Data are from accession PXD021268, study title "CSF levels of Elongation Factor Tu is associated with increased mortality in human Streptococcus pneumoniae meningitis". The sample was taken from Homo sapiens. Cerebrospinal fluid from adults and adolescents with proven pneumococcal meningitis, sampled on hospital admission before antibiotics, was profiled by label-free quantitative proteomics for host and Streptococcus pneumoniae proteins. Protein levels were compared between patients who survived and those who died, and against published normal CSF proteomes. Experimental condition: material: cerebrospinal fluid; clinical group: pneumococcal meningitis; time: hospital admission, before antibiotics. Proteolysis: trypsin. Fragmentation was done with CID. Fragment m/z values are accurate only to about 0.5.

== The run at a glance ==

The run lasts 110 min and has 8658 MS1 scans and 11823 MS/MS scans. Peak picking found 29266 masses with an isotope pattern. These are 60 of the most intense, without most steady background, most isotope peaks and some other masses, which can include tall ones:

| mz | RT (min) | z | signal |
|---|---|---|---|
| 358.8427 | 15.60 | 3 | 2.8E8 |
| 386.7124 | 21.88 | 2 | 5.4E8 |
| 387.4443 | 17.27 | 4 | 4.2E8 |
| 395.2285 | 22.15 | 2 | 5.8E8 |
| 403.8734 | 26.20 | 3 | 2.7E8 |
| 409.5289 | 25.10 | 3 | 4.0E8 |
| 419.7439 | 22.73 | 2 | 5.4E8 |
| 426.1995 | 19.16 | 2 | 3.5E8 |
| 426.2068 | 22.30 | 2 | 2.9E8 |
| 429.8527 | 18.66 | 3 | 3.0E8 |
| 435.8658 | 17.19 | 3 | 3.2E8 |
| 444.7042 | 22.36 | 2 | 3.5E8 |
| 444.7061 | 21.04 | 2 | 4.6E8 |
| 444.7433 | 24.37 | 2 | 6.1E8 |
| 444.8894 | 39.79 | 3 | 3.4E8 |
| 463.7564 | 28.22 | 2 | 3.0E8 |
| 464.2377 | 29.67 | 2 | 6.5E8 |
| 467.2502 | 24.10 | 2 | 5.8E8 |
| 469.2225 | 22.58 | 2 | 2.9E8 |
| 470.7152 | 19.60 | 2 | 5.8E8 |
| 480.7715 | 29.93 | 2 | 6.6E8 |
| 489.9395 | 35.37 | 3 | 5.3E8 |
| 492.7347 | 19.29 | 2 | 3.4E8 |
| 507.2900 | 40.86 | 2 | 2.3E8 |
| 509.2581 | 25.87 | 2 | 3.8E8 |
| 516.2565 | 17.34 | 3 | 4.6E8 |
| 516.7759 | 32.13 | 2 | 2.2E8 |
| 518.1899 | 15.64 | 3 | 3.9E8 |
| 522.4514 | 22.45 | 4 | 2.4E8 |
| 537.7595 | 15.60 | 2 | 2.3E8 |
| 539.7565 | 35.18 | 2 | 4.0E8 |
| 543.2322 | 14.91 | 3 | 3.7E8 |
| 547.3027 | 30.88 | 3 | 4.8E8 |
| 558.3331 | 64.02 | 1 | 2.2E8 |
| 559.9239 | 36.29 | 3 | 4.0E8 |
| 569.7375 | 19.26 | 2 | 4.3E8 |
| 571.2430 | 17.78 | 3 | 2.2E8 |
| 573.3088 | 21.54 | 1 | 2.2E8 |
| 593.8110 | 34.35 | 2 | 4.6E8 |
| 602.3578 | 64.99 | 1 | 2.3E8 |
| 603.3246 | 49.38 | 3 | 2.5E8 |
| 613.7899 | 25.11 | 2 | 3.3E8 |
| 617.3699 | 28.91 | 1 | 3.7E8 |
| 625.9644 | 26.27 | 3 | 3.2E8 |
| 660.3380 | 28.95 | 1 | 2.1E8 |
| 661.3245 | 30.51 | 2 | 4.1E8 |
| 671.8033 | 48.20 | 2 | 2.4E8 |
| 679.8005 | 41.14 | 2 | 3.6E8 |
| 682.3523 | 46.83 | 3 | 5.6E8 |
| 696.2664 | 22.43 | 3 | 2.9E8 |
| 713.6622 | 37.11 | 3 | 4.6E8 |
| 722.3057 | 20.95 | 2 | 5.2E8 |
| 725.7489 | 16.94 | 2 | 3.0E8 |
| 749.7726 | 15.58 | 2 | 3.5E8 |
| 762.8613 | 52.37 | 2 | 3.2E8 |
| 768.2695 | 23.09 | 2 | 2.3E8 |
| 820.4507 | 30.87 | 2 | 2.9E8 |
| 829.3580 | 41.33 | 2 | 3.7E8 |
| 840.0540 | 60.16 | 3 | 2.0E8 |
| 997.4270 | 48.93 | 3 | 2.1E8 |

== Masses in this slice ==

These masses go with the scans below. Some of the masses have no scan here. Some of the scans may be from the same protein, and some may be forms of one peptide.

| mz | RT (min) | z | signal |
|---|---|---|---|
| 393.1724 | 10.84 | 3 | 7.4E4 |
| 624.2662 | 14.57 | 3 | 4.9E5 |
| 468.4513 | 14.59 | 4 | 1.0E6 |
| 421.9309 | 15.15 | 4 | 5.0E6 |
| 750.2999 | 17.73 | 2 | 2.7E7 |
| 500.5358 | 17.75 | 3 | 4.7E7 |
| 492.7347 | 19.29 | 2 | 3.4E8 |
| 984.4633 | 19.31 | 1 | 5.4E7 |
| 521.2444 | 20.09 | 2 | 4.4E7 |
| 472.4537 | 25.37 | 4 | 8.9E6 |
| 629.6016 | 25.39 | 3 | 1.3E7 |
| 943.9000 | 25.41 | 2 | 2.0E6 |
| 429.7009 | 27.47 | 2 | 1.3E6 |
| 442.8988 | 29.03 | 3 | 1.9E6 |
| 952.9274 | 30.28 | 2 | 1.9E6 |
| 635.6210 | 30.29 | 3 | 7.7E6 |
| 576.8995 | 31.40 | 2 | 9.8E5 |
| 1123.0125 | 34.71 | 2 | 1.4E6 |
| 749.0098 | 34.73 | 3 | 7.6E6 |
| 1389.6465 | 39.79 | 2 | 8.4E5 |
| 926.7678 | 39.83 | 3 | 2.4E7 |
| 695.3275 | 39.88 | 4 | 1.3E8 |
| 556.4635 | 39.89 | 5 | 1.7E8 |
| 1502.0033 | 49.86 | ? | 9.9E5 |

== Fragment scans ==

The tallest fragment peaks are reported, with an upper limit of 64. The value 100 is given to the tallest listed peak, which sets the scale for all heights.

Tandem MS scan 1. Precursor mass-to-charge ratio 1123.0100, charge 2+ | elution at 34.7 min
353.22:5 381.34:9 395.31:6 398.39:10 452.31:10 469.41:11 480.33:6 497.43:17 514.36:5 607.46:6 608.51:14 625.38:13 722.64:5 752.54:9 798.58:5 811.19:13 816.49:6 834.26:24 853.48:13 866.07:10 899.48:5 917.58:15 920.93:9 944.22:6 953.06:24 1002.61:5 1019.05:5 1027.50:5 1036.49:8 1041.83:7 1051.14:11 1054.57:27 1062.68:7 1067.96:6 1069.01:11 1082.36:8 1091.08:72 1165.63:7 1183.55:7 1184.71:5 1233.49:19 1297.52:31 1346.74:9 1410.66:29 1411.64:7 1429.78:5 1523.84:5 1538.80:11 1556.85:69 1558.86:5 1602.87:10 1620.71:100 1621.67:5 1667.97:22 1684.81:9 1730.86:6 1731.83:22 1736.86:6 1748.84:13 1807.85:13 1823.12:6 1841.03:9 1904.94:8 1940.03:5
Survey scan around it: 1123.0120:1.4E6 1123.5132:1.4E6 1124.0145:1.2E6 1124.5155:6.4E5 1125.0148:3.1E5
Candidate peptides:
1. [Carbamidomethyl]-SPVGVQPILNEHTFC[Carbamidomethyl]AGM[Oxidation]SK [0.85]
2. anything else [0.15]
Fragment matches: 381.34 is y(3) | 398.39 is b(4) | 469.41 is a(5) | 480.33 is b(5)-NH3 | 497.43 is b(5) | 607.46 is b(6)-H2O | 608.51 is b(6)-NH3 | 625.38 is b(6) | 722.64 is b(7) | 811.19 is y(14)(2+) | 816.49 is y(7) | 866.07 is y(15)-H2O(2+) | 899.48 is y(8)-H2O | 917.58 is y(8) | 944.22 is y(17)-H2O(2+) | 953.06 is y(17)(2+) | 1002.61 is y(18)(2+) | 1036.49 is y(9)-H2O | 1051.14 is y(19)(2+) | 1054.57 is y(9) | 1062.68 is b(10) | 1165.63 is y(10)-H2O | 1183.55 is y(10) | 1184.71 is y(10) iso1 | 1297.52 is y(11) | 1410.66 is y(12) | 1429.78 is b(13) | 1523.84 is y(13) | 1558.86 is b(14)-H2O | 1602.87 is y(14)-H2O | 1620.71 is y(14) | 1621.67 is y(14) iso1 | 1730.86 is y(15)-H2O | 1731.83 is y(15)-NH3 | 1736.86 is b(15) | 1748.84 is y(15) | 1807.85 is b(16) | 1904.94 is y(17)

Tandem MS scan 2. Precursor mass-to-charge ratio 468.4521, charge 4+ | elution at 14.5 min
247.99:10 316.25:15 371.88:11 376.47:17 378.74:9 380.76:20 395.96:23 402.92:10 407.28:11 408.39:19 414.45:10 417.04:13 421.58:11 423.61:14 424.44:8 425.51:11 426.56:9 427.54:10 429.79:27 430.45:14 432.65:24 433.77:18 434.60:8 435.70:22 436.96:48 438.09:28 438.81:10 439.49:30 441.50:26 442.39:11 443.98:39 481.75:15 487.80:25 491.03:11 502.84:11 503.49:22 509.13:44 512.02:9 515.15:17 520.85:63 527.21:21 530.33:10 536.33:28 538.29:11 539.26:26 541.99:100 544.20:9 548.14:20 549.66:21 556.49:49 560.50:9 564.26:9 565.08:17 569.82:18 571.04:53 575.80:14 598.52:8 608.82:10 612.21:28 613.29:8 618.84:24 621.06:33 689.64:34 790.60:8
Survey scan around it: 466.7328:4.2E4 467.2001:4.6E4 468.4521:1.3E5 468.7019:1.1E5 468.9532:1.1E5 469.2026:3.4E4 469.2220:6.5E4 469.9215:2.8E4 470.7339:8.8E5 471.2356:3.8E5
Candidate peptides:
1. C[Carbamidomethyl]SVM[Oxidation]HEALHNHYTQK [0.99]
Fragment matches: 247.99 is b(2) | 316.25 is b(5)(2+) | 380.76 is b(6)(2+) | 509.13 is y(12)(3+) | 520.85 is y(8)(2+) | 539.26 is y(4) | 556.49 is y(9)(2+) | 571.04 is y(14)(3+) | 598.52 is b(10)(2+) | 621.06 is y(10)(2+) | 689.64 is y(11)(2+)

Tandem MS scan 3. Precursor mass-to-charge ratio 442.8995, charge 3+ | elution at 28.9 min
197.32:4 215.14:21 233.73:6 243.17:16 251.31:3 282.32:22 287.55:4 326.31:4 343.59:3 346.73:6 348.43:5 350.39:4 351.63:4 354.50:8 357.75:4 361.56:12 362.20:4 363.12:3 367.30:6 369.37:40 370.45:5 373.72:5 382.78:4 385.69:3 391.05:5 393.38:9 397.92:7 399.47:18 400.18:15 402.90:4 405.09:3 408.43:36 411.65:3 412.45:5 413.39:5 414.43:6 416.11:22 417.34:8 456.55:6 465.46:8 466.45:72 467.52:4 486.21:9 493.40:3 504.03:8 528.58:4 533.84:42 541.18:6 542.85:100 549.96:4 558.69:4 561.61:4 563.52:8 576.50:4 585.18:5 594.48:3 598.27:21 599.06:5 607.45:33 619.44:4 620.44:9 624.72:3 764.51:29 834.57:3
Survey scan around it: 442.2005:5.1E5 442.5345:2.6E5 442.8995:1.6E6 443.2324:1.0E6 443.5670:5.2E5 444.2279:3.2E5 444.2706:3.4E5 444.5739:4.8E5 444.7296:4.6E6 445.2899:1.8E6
Candidate peptides:
1. LELHVDGPPPRP [0.99]
Fragment matches: 243.17 is b(2) | 282.32 is y(5)(2+) | 369.37 is y(3) | 370.45 is y(3) iso1 | 382.78 is b(7)(2+) | 466.45 is y(4) | 467.52 is y(4) iso1 | 486.21 is y(9)(2+) | 493.40 is b(4) | 542.85 is y(10)(2+) | 563.52 is y(5) | 607.45 is y(11)(2+) | 620.44 is y(6) | 764.51 is b(7) | 834.57 is y(8)

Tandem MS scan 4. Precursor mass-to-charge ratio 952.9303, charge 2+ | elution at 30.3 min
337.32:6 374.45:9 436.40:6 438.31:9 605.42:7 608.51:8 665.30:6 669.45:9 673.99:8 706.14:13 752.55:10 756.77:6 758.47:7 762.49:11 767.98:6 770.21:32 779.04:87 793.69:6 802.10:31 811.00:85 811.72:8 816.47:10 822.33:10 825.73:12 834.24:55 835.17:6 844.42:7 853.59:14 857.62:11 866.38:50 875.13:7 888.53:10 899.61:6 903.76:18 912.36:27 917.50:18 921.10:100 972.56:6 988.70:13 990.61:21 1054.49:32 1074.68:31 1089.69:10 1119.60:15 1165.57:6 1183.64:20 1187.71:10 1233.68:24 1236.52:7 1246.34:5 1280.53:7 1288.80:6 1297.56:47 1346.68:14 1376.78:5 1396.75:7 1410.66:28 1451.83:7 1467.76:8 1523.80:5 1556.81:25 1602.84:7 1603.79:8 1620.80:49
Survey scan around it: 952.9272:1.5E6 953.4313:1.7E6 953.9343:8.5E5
Against scan 1, this peptide measures about 340.16 Da lighter. The peaks in common include that scan's y(8), y(9), y(10), y(11), y(12), y(13), y(14) and y(14)(2+). Shifted by that mass: that scan's b(13) to 1089.69 (b(10) here), b(15) to 1396.75 (b(12) here), b(16) to 1467.76 (b(13) here).
Candidate peptides:
1. GVQPILNEHTFC[Carbamidomethyl]AGM[Oxidation]SK [0.99]
Fragment matches: 438.31 is y(4) | 608.51 is b(6) | 669.45 is y(6) | 706.14 is y(12)(2+) | 762.49 is y(13)(2+) | 802.10 is y(14)-H2O(2+) | 811.00 is y(14)(2+) | 816.47 is y(7) | 875.13 is y(15)(2+) | 917.50 is y(8) | 988.70 is b(9) | 1054.49 is y(9) | 1089.69 is b(10) | 1165.57 is y(10)-H2O | 1183.64 is y(10) | 1280.53 is y(11)-NH3 | 1297.56 is y(11) | 1396.75 is b(12) | 1410.66 is y(12) | 1467.76 is b(13) | 1523.80 is y(13) | 1602.84 is y(14)-H2O | 1603.79 is y(14)-NH3 | 1620.80 is y(14)

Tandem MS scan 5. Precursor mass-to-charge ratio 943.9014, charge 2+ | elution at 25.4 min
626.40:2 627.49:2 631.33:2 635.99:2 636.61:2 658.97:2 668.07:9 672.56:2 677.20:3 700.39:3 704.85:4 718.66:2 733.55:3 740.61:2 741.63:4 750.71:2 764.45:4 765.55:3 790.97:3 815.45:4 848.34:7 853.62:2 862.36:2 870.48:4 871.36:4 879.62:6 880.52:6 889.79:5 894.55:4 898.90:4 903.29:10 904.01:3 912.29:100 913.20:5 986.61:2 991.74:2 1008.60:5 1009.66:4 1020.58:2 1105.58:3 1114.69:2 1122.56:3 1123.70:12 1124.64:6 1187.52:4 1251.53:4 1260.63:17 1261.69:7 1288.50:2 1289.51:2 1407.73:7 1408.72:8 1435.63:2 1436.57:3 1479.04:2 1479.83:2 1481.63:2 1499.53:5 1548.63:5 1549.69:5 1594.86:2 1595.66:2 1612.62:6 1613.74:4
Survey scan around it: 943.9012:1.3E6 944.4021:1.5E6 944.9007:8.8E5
Candidate peptides:
1. M[Oxidation]C[Carbamidomethyl]TAFHDNEETFLKK [0.99]
Fragment matches: 636.61 is y(5) | 668.07 is b(11)-H2O(2+) | 764.45 is b(6) | 870.48 is y(14)(2+) | 894.55 is y(7) | 1008.60 is y(8) | 1009.66 is y(8) iso1 | 1122.56 is b(9) | 1123.70 is y(9) | 1124.64 is y(9) iso1 | 1251.53 is b(10) | 1260.63 is y(10) | 1261.69 is y(10) iso1 | 1407.73 is y(11) | 1499.53 is b(12) | 1612.62 is b(13) | 1613.74 is b(13) iso1

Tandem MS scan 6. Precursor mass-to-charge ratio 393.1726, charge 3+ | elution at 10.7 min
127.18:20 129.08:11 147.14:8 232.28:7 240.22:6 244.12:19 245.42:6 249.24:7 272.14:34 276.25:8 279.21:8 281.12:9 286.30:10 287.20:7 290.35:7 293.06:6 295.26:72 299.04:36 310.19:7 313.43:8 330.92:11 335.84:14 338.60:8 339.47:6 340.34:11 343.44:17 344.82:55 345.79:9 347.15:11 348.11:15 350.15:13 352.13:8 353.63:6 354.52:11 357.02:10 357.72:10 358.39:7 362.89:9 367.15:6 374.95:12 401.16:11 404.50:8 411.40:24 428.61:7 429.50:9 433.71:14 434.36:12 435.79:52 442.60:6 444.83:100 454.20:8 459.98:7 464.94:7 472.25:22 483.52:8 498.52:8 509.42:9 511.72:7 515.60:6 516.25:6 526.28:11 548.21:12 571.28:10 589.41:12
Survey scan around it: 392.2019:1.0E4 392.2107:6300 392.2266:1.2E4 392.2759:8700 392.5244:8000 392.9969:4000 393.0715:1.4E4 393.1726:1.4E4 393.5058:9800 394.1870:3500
Candidate peptides:
1. EC[Carbamidomethyl]EAVC[Carbamidomethyl]GKPK [0.99]
Fragment matches: 147.14 is y(1) | 244.12 is y(2) | 272.14 is b(2)-H2O | 290.35 is b(2) | 295.26 is y(5)(2+) or b(5)(2+) | 344.82 is y(6)(2+) | 401.16 is b(3)-H2O | 429.50 is y(4) | 444.83 is y(8)(2+) | 472.25 is b(4)-H2O | 589.41 is y(5) or b(5)

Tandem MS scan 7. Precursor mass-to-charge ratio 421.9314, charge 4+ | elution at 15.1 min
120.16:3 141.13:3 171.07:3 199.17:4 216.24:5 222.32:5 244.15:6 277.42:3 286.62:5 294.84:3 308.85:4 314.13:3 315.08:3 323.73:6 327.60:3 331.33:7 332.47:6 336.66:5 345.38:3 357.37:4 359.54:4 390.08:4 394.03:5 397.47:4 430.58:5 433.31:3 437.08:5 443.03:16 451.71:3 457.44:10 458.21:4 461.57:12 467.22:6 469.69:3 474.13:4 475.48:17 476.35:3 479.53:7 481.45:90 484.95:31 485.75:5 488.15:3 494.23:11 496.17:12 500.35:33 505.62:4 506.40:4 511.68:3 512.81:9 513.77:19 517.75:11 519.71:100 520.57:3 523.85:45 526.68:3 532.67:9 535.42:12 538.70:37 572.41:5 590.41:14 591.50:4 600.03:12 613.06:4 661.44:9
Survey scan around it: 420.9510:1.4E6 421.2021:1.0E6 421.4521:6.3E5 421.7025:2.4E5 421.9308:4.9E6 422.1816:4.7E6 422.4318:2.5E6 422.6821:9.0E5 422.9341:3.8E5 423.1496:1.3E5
Candidate peptides:
1. [Carbamidomethyl]-ADDKETC[Carbamidomethyl]FAEEGKK [0.50]
2. AD[Carbamidomethyl]DKETC[Carbamidomethyl]FAEEGKK [0.10]
3. anything else [0.40]
The site of the modification is ambiguous.
Fragment matches (first sequence): 120.16 is imm F | 216.24 is a(2) | 443.03 is y(11)(3+) | 461.57 is y(4) | 481.45 is y(12)(3+) | 484.95 is y(8)(2+) | 512.81 is b(8)(2+) | 513.77 is b(13)(3+) or y(13)-H2O(3+) | 519.71 is y(13)(3+) | 535.42 is y(9)(2+) | 590.41 is y(5) | 591.50 is y(5) iso1 | 600.03 is y(10)(2+) | 661.44 is y(6)

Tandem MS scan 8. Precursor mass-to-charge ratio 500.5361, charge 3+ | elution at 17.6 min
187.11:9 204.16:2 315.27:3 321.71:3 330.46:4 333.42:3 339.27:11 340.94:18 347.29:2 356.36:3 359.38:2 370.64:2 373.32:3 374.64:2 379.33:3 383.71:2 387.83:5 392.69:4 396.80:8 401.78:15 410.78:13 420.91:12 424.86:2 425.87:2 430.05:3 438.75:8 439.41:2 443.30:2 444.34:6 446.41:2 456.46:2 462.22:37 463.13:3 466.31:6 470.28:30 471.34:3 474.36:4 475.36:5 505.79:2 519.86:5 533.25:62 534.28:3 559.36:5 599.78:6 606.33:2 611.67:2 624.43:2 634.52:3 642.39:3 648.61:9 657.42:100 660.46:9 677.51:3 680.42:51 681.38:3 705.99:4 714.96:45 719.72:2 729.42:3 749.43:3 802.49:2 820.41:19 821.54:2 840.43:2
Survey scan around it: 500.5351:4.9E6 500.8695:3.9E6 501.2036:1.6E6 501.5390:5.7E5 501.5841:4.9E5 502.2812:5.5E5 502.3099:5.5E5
Candidate peptides:
1. ADDKETC[Carbamidomethyl]FAEEGK [0.99]
Fragment matches: 187.11 is b(2) | 204.16 is y(2) | 315.27 is y(3)-H2O | 340.94 is y(6)(2+) | 401.78 is b(7)-H2O(2+) | 410.78 is b(7)(2+) | 420.91 is y(7)(2+) | 438.75 is y(11)(3+) | 462.22 is y(4) | 463.13 is y(4) iso1 | 519.86 is b(9)(2+) | 533.25 is y(5) | 534.28 is y(5) iso1 | 559.36 is b(5) | 642.39 is b(6)-H2O | 648.61 is y(11)-H2O(2+) or b(11)(2+) | 657.42 is y(11)(2+) | 660.46 is b(6) | 677.51 is b(12)(2+) | 680.42 is y(6) | 681.38 is y(6) iso1 | 714.96 is y(12)(2+) | 820.41 is b(7) | 821.54 is b(7) iso1 | 840.43 is y(7)

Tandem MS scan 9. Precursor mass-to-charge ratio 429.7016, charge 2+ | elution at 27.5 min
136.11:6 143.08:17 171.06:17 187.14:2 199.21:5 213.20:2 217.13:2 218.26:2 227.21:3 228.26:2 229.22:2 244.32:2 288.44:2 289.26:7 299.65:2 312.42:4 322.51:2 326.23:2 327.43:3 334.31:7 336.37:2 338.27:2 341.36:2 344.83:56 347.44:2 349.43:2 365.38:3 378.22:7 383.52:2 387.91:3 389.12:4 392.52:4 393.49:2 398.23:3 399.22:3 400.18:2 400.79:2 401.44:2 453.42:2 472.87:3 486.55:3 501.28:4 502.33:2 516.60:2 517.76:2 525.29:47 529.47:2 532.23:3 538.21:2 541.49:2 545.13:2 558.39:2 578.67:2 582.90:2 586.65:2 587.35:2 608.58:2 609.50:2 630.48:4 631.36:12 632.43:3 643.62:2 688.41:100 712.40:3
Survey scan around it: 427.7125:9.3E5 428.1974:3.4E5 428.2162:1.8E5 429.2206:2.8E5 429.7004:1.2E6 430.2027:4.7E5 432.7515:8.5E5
Candidate peptides:
1. AVFYC[Carbamidomethyl]AK [0.90]
Fragment matches: 136.11 is imm Y | 143.08 is a(2) | 171.06 is b(2) | 344.83 is y(5)(2+) | 378.22 is y(3) | 688.41 is y(5) | 712.40 is b(6)

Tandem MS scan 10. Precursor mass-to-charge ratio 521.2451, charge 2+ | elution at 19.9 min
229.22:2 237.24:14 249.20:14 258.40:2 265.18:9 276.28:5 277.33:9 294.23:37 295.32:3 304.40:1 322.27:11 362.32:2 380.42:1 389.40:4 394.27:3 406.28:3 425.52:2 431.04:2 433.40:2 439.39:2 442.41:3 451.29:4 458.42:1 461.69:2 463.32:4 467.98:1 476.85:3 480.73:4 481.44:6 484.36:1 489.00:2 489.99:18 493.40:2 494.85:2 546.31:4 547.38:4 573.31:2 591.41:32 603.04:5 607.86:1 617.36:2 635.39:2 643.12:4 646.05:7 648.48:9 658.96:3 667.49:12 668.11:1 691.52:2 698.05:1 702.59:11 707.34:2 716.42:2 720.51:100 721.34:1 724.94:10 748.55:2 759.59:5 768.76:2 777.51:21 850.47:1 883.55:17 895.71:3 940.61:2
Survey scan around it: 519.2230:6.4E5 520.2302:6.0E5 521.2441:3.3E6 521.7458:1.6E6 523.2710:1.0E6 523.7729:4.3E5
Candidate peptides:
1. [Carbamidomethyl]-TYETTLEK [0.70]
2. anything else [0.30]
Fragment matches: 276.28 is y(2) | 294.23 is a(2) | 322.27 is b(2) | 389.40 is y(3) | 442.41 is y(7)(2+) | 451.29 is b(3) | 591.41 is y(5) | 635.39 is b(5)-H2O | 720.51 is y(6) | 721.34 is y(6) iso1 | 883.55 is y(7)

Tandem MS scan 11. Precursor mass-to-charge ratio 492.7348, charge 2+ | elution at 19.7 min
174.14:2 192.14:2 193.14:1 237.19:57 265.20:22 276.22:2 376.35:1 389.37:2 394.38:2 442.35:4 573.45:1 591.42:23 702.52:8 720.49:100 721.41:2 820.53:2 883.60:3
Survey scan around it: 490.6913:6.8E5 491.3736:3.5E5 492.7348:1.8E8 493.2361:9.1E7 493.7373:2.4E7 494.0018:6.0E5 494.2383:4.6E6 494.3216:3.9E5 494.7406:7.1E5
Candidate peptides:
1. TYETTLEK [0.99]
Fragment matches: 237.19 is a(2) | 265.20 is b(2) | 276.22 is y(2) | 376.35 is b(3)-H2O | 389.37 is y(3) | 394.38 is b(3) | 442.35 is y(7)(2+) | 573.45 is y(5)-H2O | 591.42 is y(5) | 702.52 is y(6)-H2O | 720.49 is y(6) | 721.41 is y(6) iso1 | 820.53 is b(7)-H2O | 883.60 is y(7)

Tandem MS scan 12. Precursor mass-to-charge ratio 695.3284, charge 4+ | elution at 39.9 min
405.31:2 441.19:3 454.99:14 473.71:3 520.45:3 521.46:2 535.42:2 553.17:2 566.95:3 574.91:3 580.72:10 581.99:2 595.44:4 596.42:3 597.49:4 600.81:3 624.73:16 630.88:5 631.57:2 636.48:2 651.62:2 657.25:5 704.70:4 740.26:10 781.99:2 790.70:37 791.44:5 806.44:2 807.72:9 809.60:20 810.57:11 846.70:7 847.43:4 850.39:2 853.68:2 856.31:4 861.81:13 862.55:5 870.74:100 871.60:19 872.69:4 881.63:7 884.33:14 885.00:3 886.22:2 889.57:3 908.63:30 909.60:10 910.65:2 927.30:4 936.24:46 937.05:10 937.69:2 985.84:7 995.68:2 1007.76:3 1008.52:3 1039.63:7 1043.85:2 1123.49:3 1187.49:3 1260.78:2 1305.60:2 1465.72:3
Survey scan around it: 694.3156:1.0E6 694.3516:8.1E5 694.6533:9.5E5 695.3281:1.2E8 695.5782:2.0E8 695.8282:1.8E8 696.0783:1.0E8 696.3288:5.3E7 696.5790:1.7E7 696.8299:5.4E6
Relative to scan 5, this peptide measures about 891.50 Da heavier. Shared peaks include that scan's y(5), y(10) and y(14)(2+).
Candidate peptides:
1. LVRPEVDVMC[Carbamidomethyl]TAFHDNEETFLKK [0.99]
Fragment matches: 405.31 is b(7)(2+) | 454.99 is b(8)(2+) | 520.45 is b(9)(2+) | 535.42 is y(4) | 580.72 is y(14)(3+) | 595.44 is b(5) | 624.73 is y(15)(3+) | 636.48 is y(5) | 704.70 is y(11)(2+) | 740.26 is y(12)(2+) | 790.70 is y(13)(2+) | 791.44 is b(7)-H2O | 809.60 is b(7) | 810.57 is b(7) iso1 | 861.81 is y(14)-H2O(2+) or y(14)-NH3(2+) | 870.74 is y(14)(2+) | 908.63 is b(8) | 909.60 is b(8) iso1 | 936.24 is y(15)(2+) | 985.84 is y(16)(2+) | 1007.76 is b(17)(2+) | 1039.63 is b(9) | 1260.78 is y(10)

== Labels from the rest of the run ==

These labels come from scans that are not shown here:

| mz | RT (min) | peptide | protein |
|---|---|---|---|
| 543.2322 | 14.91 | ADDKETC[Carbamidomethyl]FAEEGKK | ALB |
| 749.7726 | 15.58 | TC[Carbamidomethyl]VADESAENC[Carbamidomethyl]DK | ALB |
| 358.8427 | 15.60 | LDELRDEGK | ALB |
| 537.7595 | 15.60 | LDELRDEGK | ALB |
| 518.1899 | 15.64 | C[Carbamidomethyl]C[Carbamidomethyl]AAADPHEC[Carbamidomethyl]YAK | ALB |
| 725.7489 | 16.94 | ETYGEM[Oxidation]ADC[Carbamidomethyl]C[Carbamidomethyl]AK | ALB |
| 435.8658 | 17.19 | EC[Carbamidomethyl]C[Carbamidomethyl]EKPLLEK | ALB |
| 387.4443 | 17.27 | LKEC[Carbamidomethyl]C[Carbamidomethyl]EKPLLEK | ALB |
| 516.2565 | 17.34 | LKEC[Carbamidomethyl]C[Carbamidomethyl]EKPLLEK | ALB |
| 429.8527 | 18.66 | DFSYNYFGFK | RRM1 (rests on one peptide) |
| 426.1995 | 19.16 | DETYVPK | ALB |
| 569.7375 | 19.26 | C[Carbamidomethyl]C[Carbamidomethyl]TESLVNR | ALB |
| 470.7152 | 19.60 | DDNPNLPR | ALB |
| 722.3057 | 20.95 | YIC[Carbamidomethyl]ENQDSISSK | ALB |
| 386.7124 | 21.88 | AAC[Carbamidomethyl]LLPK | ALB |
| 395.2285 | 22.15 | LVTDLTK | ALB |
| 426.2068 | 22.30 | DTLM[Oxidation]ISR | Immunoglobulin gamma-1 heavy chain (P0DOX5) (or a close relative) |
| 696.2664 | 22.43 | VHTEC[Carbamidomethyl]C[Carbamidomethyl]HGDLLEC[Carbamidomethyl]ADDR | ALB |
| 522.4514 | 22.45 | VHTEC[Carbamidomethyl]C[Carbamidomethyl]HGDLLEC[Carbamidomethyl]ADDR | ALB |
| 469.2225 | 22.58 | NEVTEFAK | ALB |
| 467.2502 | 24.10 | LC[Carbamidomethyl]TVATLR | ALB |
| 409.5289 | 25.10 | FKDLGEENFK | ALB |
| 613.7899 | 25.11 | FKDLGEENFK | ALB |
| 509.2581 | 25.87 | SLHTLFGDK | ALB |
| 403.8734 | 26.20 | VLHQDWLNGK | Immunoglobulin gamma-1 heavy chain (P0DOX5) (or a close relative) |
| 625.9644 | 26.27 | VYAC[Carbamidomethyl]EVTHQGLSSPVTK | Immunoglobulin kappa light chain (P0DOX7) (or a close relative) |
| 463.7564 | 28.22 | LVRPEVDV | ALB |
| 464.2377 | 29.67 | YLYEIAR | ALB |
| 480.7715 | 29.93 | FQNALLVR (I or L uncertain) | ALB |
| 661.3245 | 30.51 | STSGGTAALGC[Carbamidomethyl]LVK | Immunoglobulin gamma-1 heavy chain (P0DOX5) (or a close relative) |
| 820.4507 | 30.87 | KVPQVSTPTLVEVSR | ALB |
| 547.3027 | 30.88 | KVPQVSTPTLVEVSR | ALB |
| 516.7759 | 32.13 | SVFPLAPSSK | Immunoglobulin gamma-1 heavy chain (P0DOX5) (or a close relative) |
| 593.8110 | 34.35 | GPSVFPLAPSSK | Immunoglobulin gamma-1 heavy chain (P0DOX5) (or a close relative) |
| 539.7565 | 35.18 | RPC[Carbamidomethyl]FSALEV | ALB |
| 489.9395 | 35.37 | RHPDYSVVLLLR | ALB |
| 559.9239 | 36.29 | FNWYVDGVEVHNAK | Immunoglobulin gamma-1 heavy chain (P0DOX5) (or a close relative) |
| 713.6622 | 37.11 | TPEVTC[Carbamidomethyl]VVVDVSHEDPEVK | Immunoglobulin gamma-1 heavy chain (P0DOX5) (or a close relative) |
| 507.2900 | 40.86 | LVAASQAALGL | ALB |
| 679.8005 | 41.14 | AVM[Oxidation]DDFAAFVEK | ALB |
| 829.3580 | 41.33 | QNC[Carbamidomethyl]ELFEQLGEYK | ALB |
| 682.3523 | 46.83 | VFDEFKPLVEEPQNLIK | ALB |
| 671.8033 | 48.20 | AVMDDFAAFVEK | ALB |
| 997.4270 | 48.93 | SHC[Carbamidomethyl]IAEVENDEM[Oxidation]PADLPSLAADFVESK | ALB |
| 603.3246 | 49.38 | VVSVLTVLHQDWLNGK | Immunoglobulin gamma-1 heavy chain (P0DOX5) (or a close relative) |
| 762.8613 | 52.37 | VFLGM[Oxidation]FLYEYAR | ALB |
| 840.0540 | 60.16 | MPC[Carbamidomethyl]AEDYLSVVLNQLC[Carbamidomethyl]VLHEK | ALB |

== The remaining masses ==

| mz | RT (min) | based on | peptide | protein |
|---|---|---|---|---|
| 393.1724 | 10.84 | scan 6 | EC[Carbamidomethyl]EAVC[Carbamidomethyl]GKPK | HP (or a close relative) |
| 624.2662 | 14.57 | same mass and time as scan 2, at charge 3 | C[Carbamidomethyl]SVM[Oxidation]HEALHNHYTQK | Immunoglobulin gamma-1 heavy chain (P0DOX5) (or a close relative) |
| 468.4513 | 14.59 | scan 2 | C[Carbamidomethyl]SVM[Oxidation]HEALHNHYTQK | Immunoglobulin gamma-1 heavy chain (P0DOX5) (or a close relative) |
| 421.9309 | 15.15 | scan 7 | [Carbamidomethyl]-ADDKETC[Carbamidomethyl]FAEEGKK (uncertain) | ALB, if the peptide is right |
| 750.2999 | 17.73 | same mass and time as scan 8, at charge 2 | ADDKETC[Carbamidomethyl]FAEEGK | ALB |
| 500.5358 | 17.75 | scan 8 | ADDKETC[Carbamidomethyl]FAEEGK | ALB |
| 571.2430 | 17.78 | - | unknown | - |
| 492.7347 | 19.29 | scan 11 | TYETTLEK | ALB |
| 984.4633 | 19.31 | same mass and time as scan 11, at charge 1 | TYETTLEK | ALB |
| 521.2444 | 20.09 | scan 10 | [Carbamidomethyl]-TYETTLEK (uncertain) | ALB, if the peptide is right |
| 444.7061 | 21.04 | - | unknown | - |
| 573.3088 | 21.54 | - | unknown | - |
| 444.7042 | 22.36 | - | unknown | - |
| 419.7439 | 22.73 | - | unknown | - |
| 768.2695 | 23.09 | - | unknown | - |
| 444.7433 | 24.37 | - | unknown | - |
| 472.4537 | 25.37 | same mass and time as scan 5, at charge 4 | M[Oxidation]C[Carbamidomethyl]TAFHDNEETFLKK | ALB |
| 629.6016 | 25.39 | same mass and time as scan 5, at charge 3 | M[Oxidation]C[Carbamidomethyl]TAFHDNEETFLKK | ALB |
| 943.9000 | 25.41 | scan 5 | M[Oxidation]C[Carbamidomethyl]TAFHDNEETFLKK | ALB |
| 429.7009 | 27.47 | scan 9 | AVFYC[Carbamidomethyl]AK | Immunoglobulin epsilon heavy chain (P0DOX4) |
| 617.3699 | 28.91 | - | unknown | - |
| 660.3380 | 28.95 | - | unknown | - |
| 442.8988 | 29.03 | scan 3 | LELHVDGPPPRP | A1BG |
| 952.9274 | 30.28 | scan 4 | GVQPILNEHTFC[Carbamidomethyl]AGM[Oxidation]SK | HP |
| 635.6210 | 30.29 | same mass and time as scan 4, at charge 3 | GVQPILNEHTFC[Carbamidomethyl]AGM[Oxidation]SK | HP |
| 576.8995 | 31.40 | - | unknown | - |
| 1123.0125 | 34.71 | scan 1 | [Carbamidomethyl]-SPVGVQPILNEHTFC[Carbamidomethyl]AGM[Oxidation]SK | HP |
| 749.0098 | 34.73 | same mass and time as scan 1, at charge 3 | [Carbamidomethyl]-SPVGVQPILNEHTFC[Carbamidomethyl]AGM[Oxidation]SK | HP |
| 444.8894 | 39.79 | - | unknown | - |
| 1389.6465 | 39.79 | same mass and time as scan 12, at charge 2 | LVRPEVDVMC[Carbamidomethyl]TAFHDNEETFLKK | ALB |
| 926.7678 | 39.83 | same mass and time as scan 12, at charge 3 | LVRPEVDVMC[Carbamidomethyl]TAFHDNEETFLKK | ALB |
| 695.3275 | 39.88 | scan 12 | LVRPEVDVMC[Carbamidomethyl]TAFHDNEETFLKK | ALB |
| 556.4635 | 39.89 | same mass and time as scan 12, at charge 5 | LVRPEVDVMC[Carbamidomethyl]TAFHDNEETFLKK | ALB |
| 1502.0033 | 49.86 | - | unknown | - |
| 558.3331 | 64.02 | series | probably an ethoxylated polymer, one of a series with steps of C2H4O | - |
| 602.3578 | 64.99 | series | probably an ethoxylated polymer, one of a series with steps of C2H4O | - |

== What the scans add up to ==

- Scans 1, 4 and 6: 3 peptides of Haptoglobin (HP, P00738). These scans cover residues 144-153 and 326-345 of its 406 residues. 1 of the peptides could also come from a close relative.
- Scans 5, 8, 11 and 12: 4 peptides of Albumin (ALB, P02768). These scans cover residues 139-161, 376-383 and 585-597 of its 609 residues. Scans 7 and 10 may belong here too.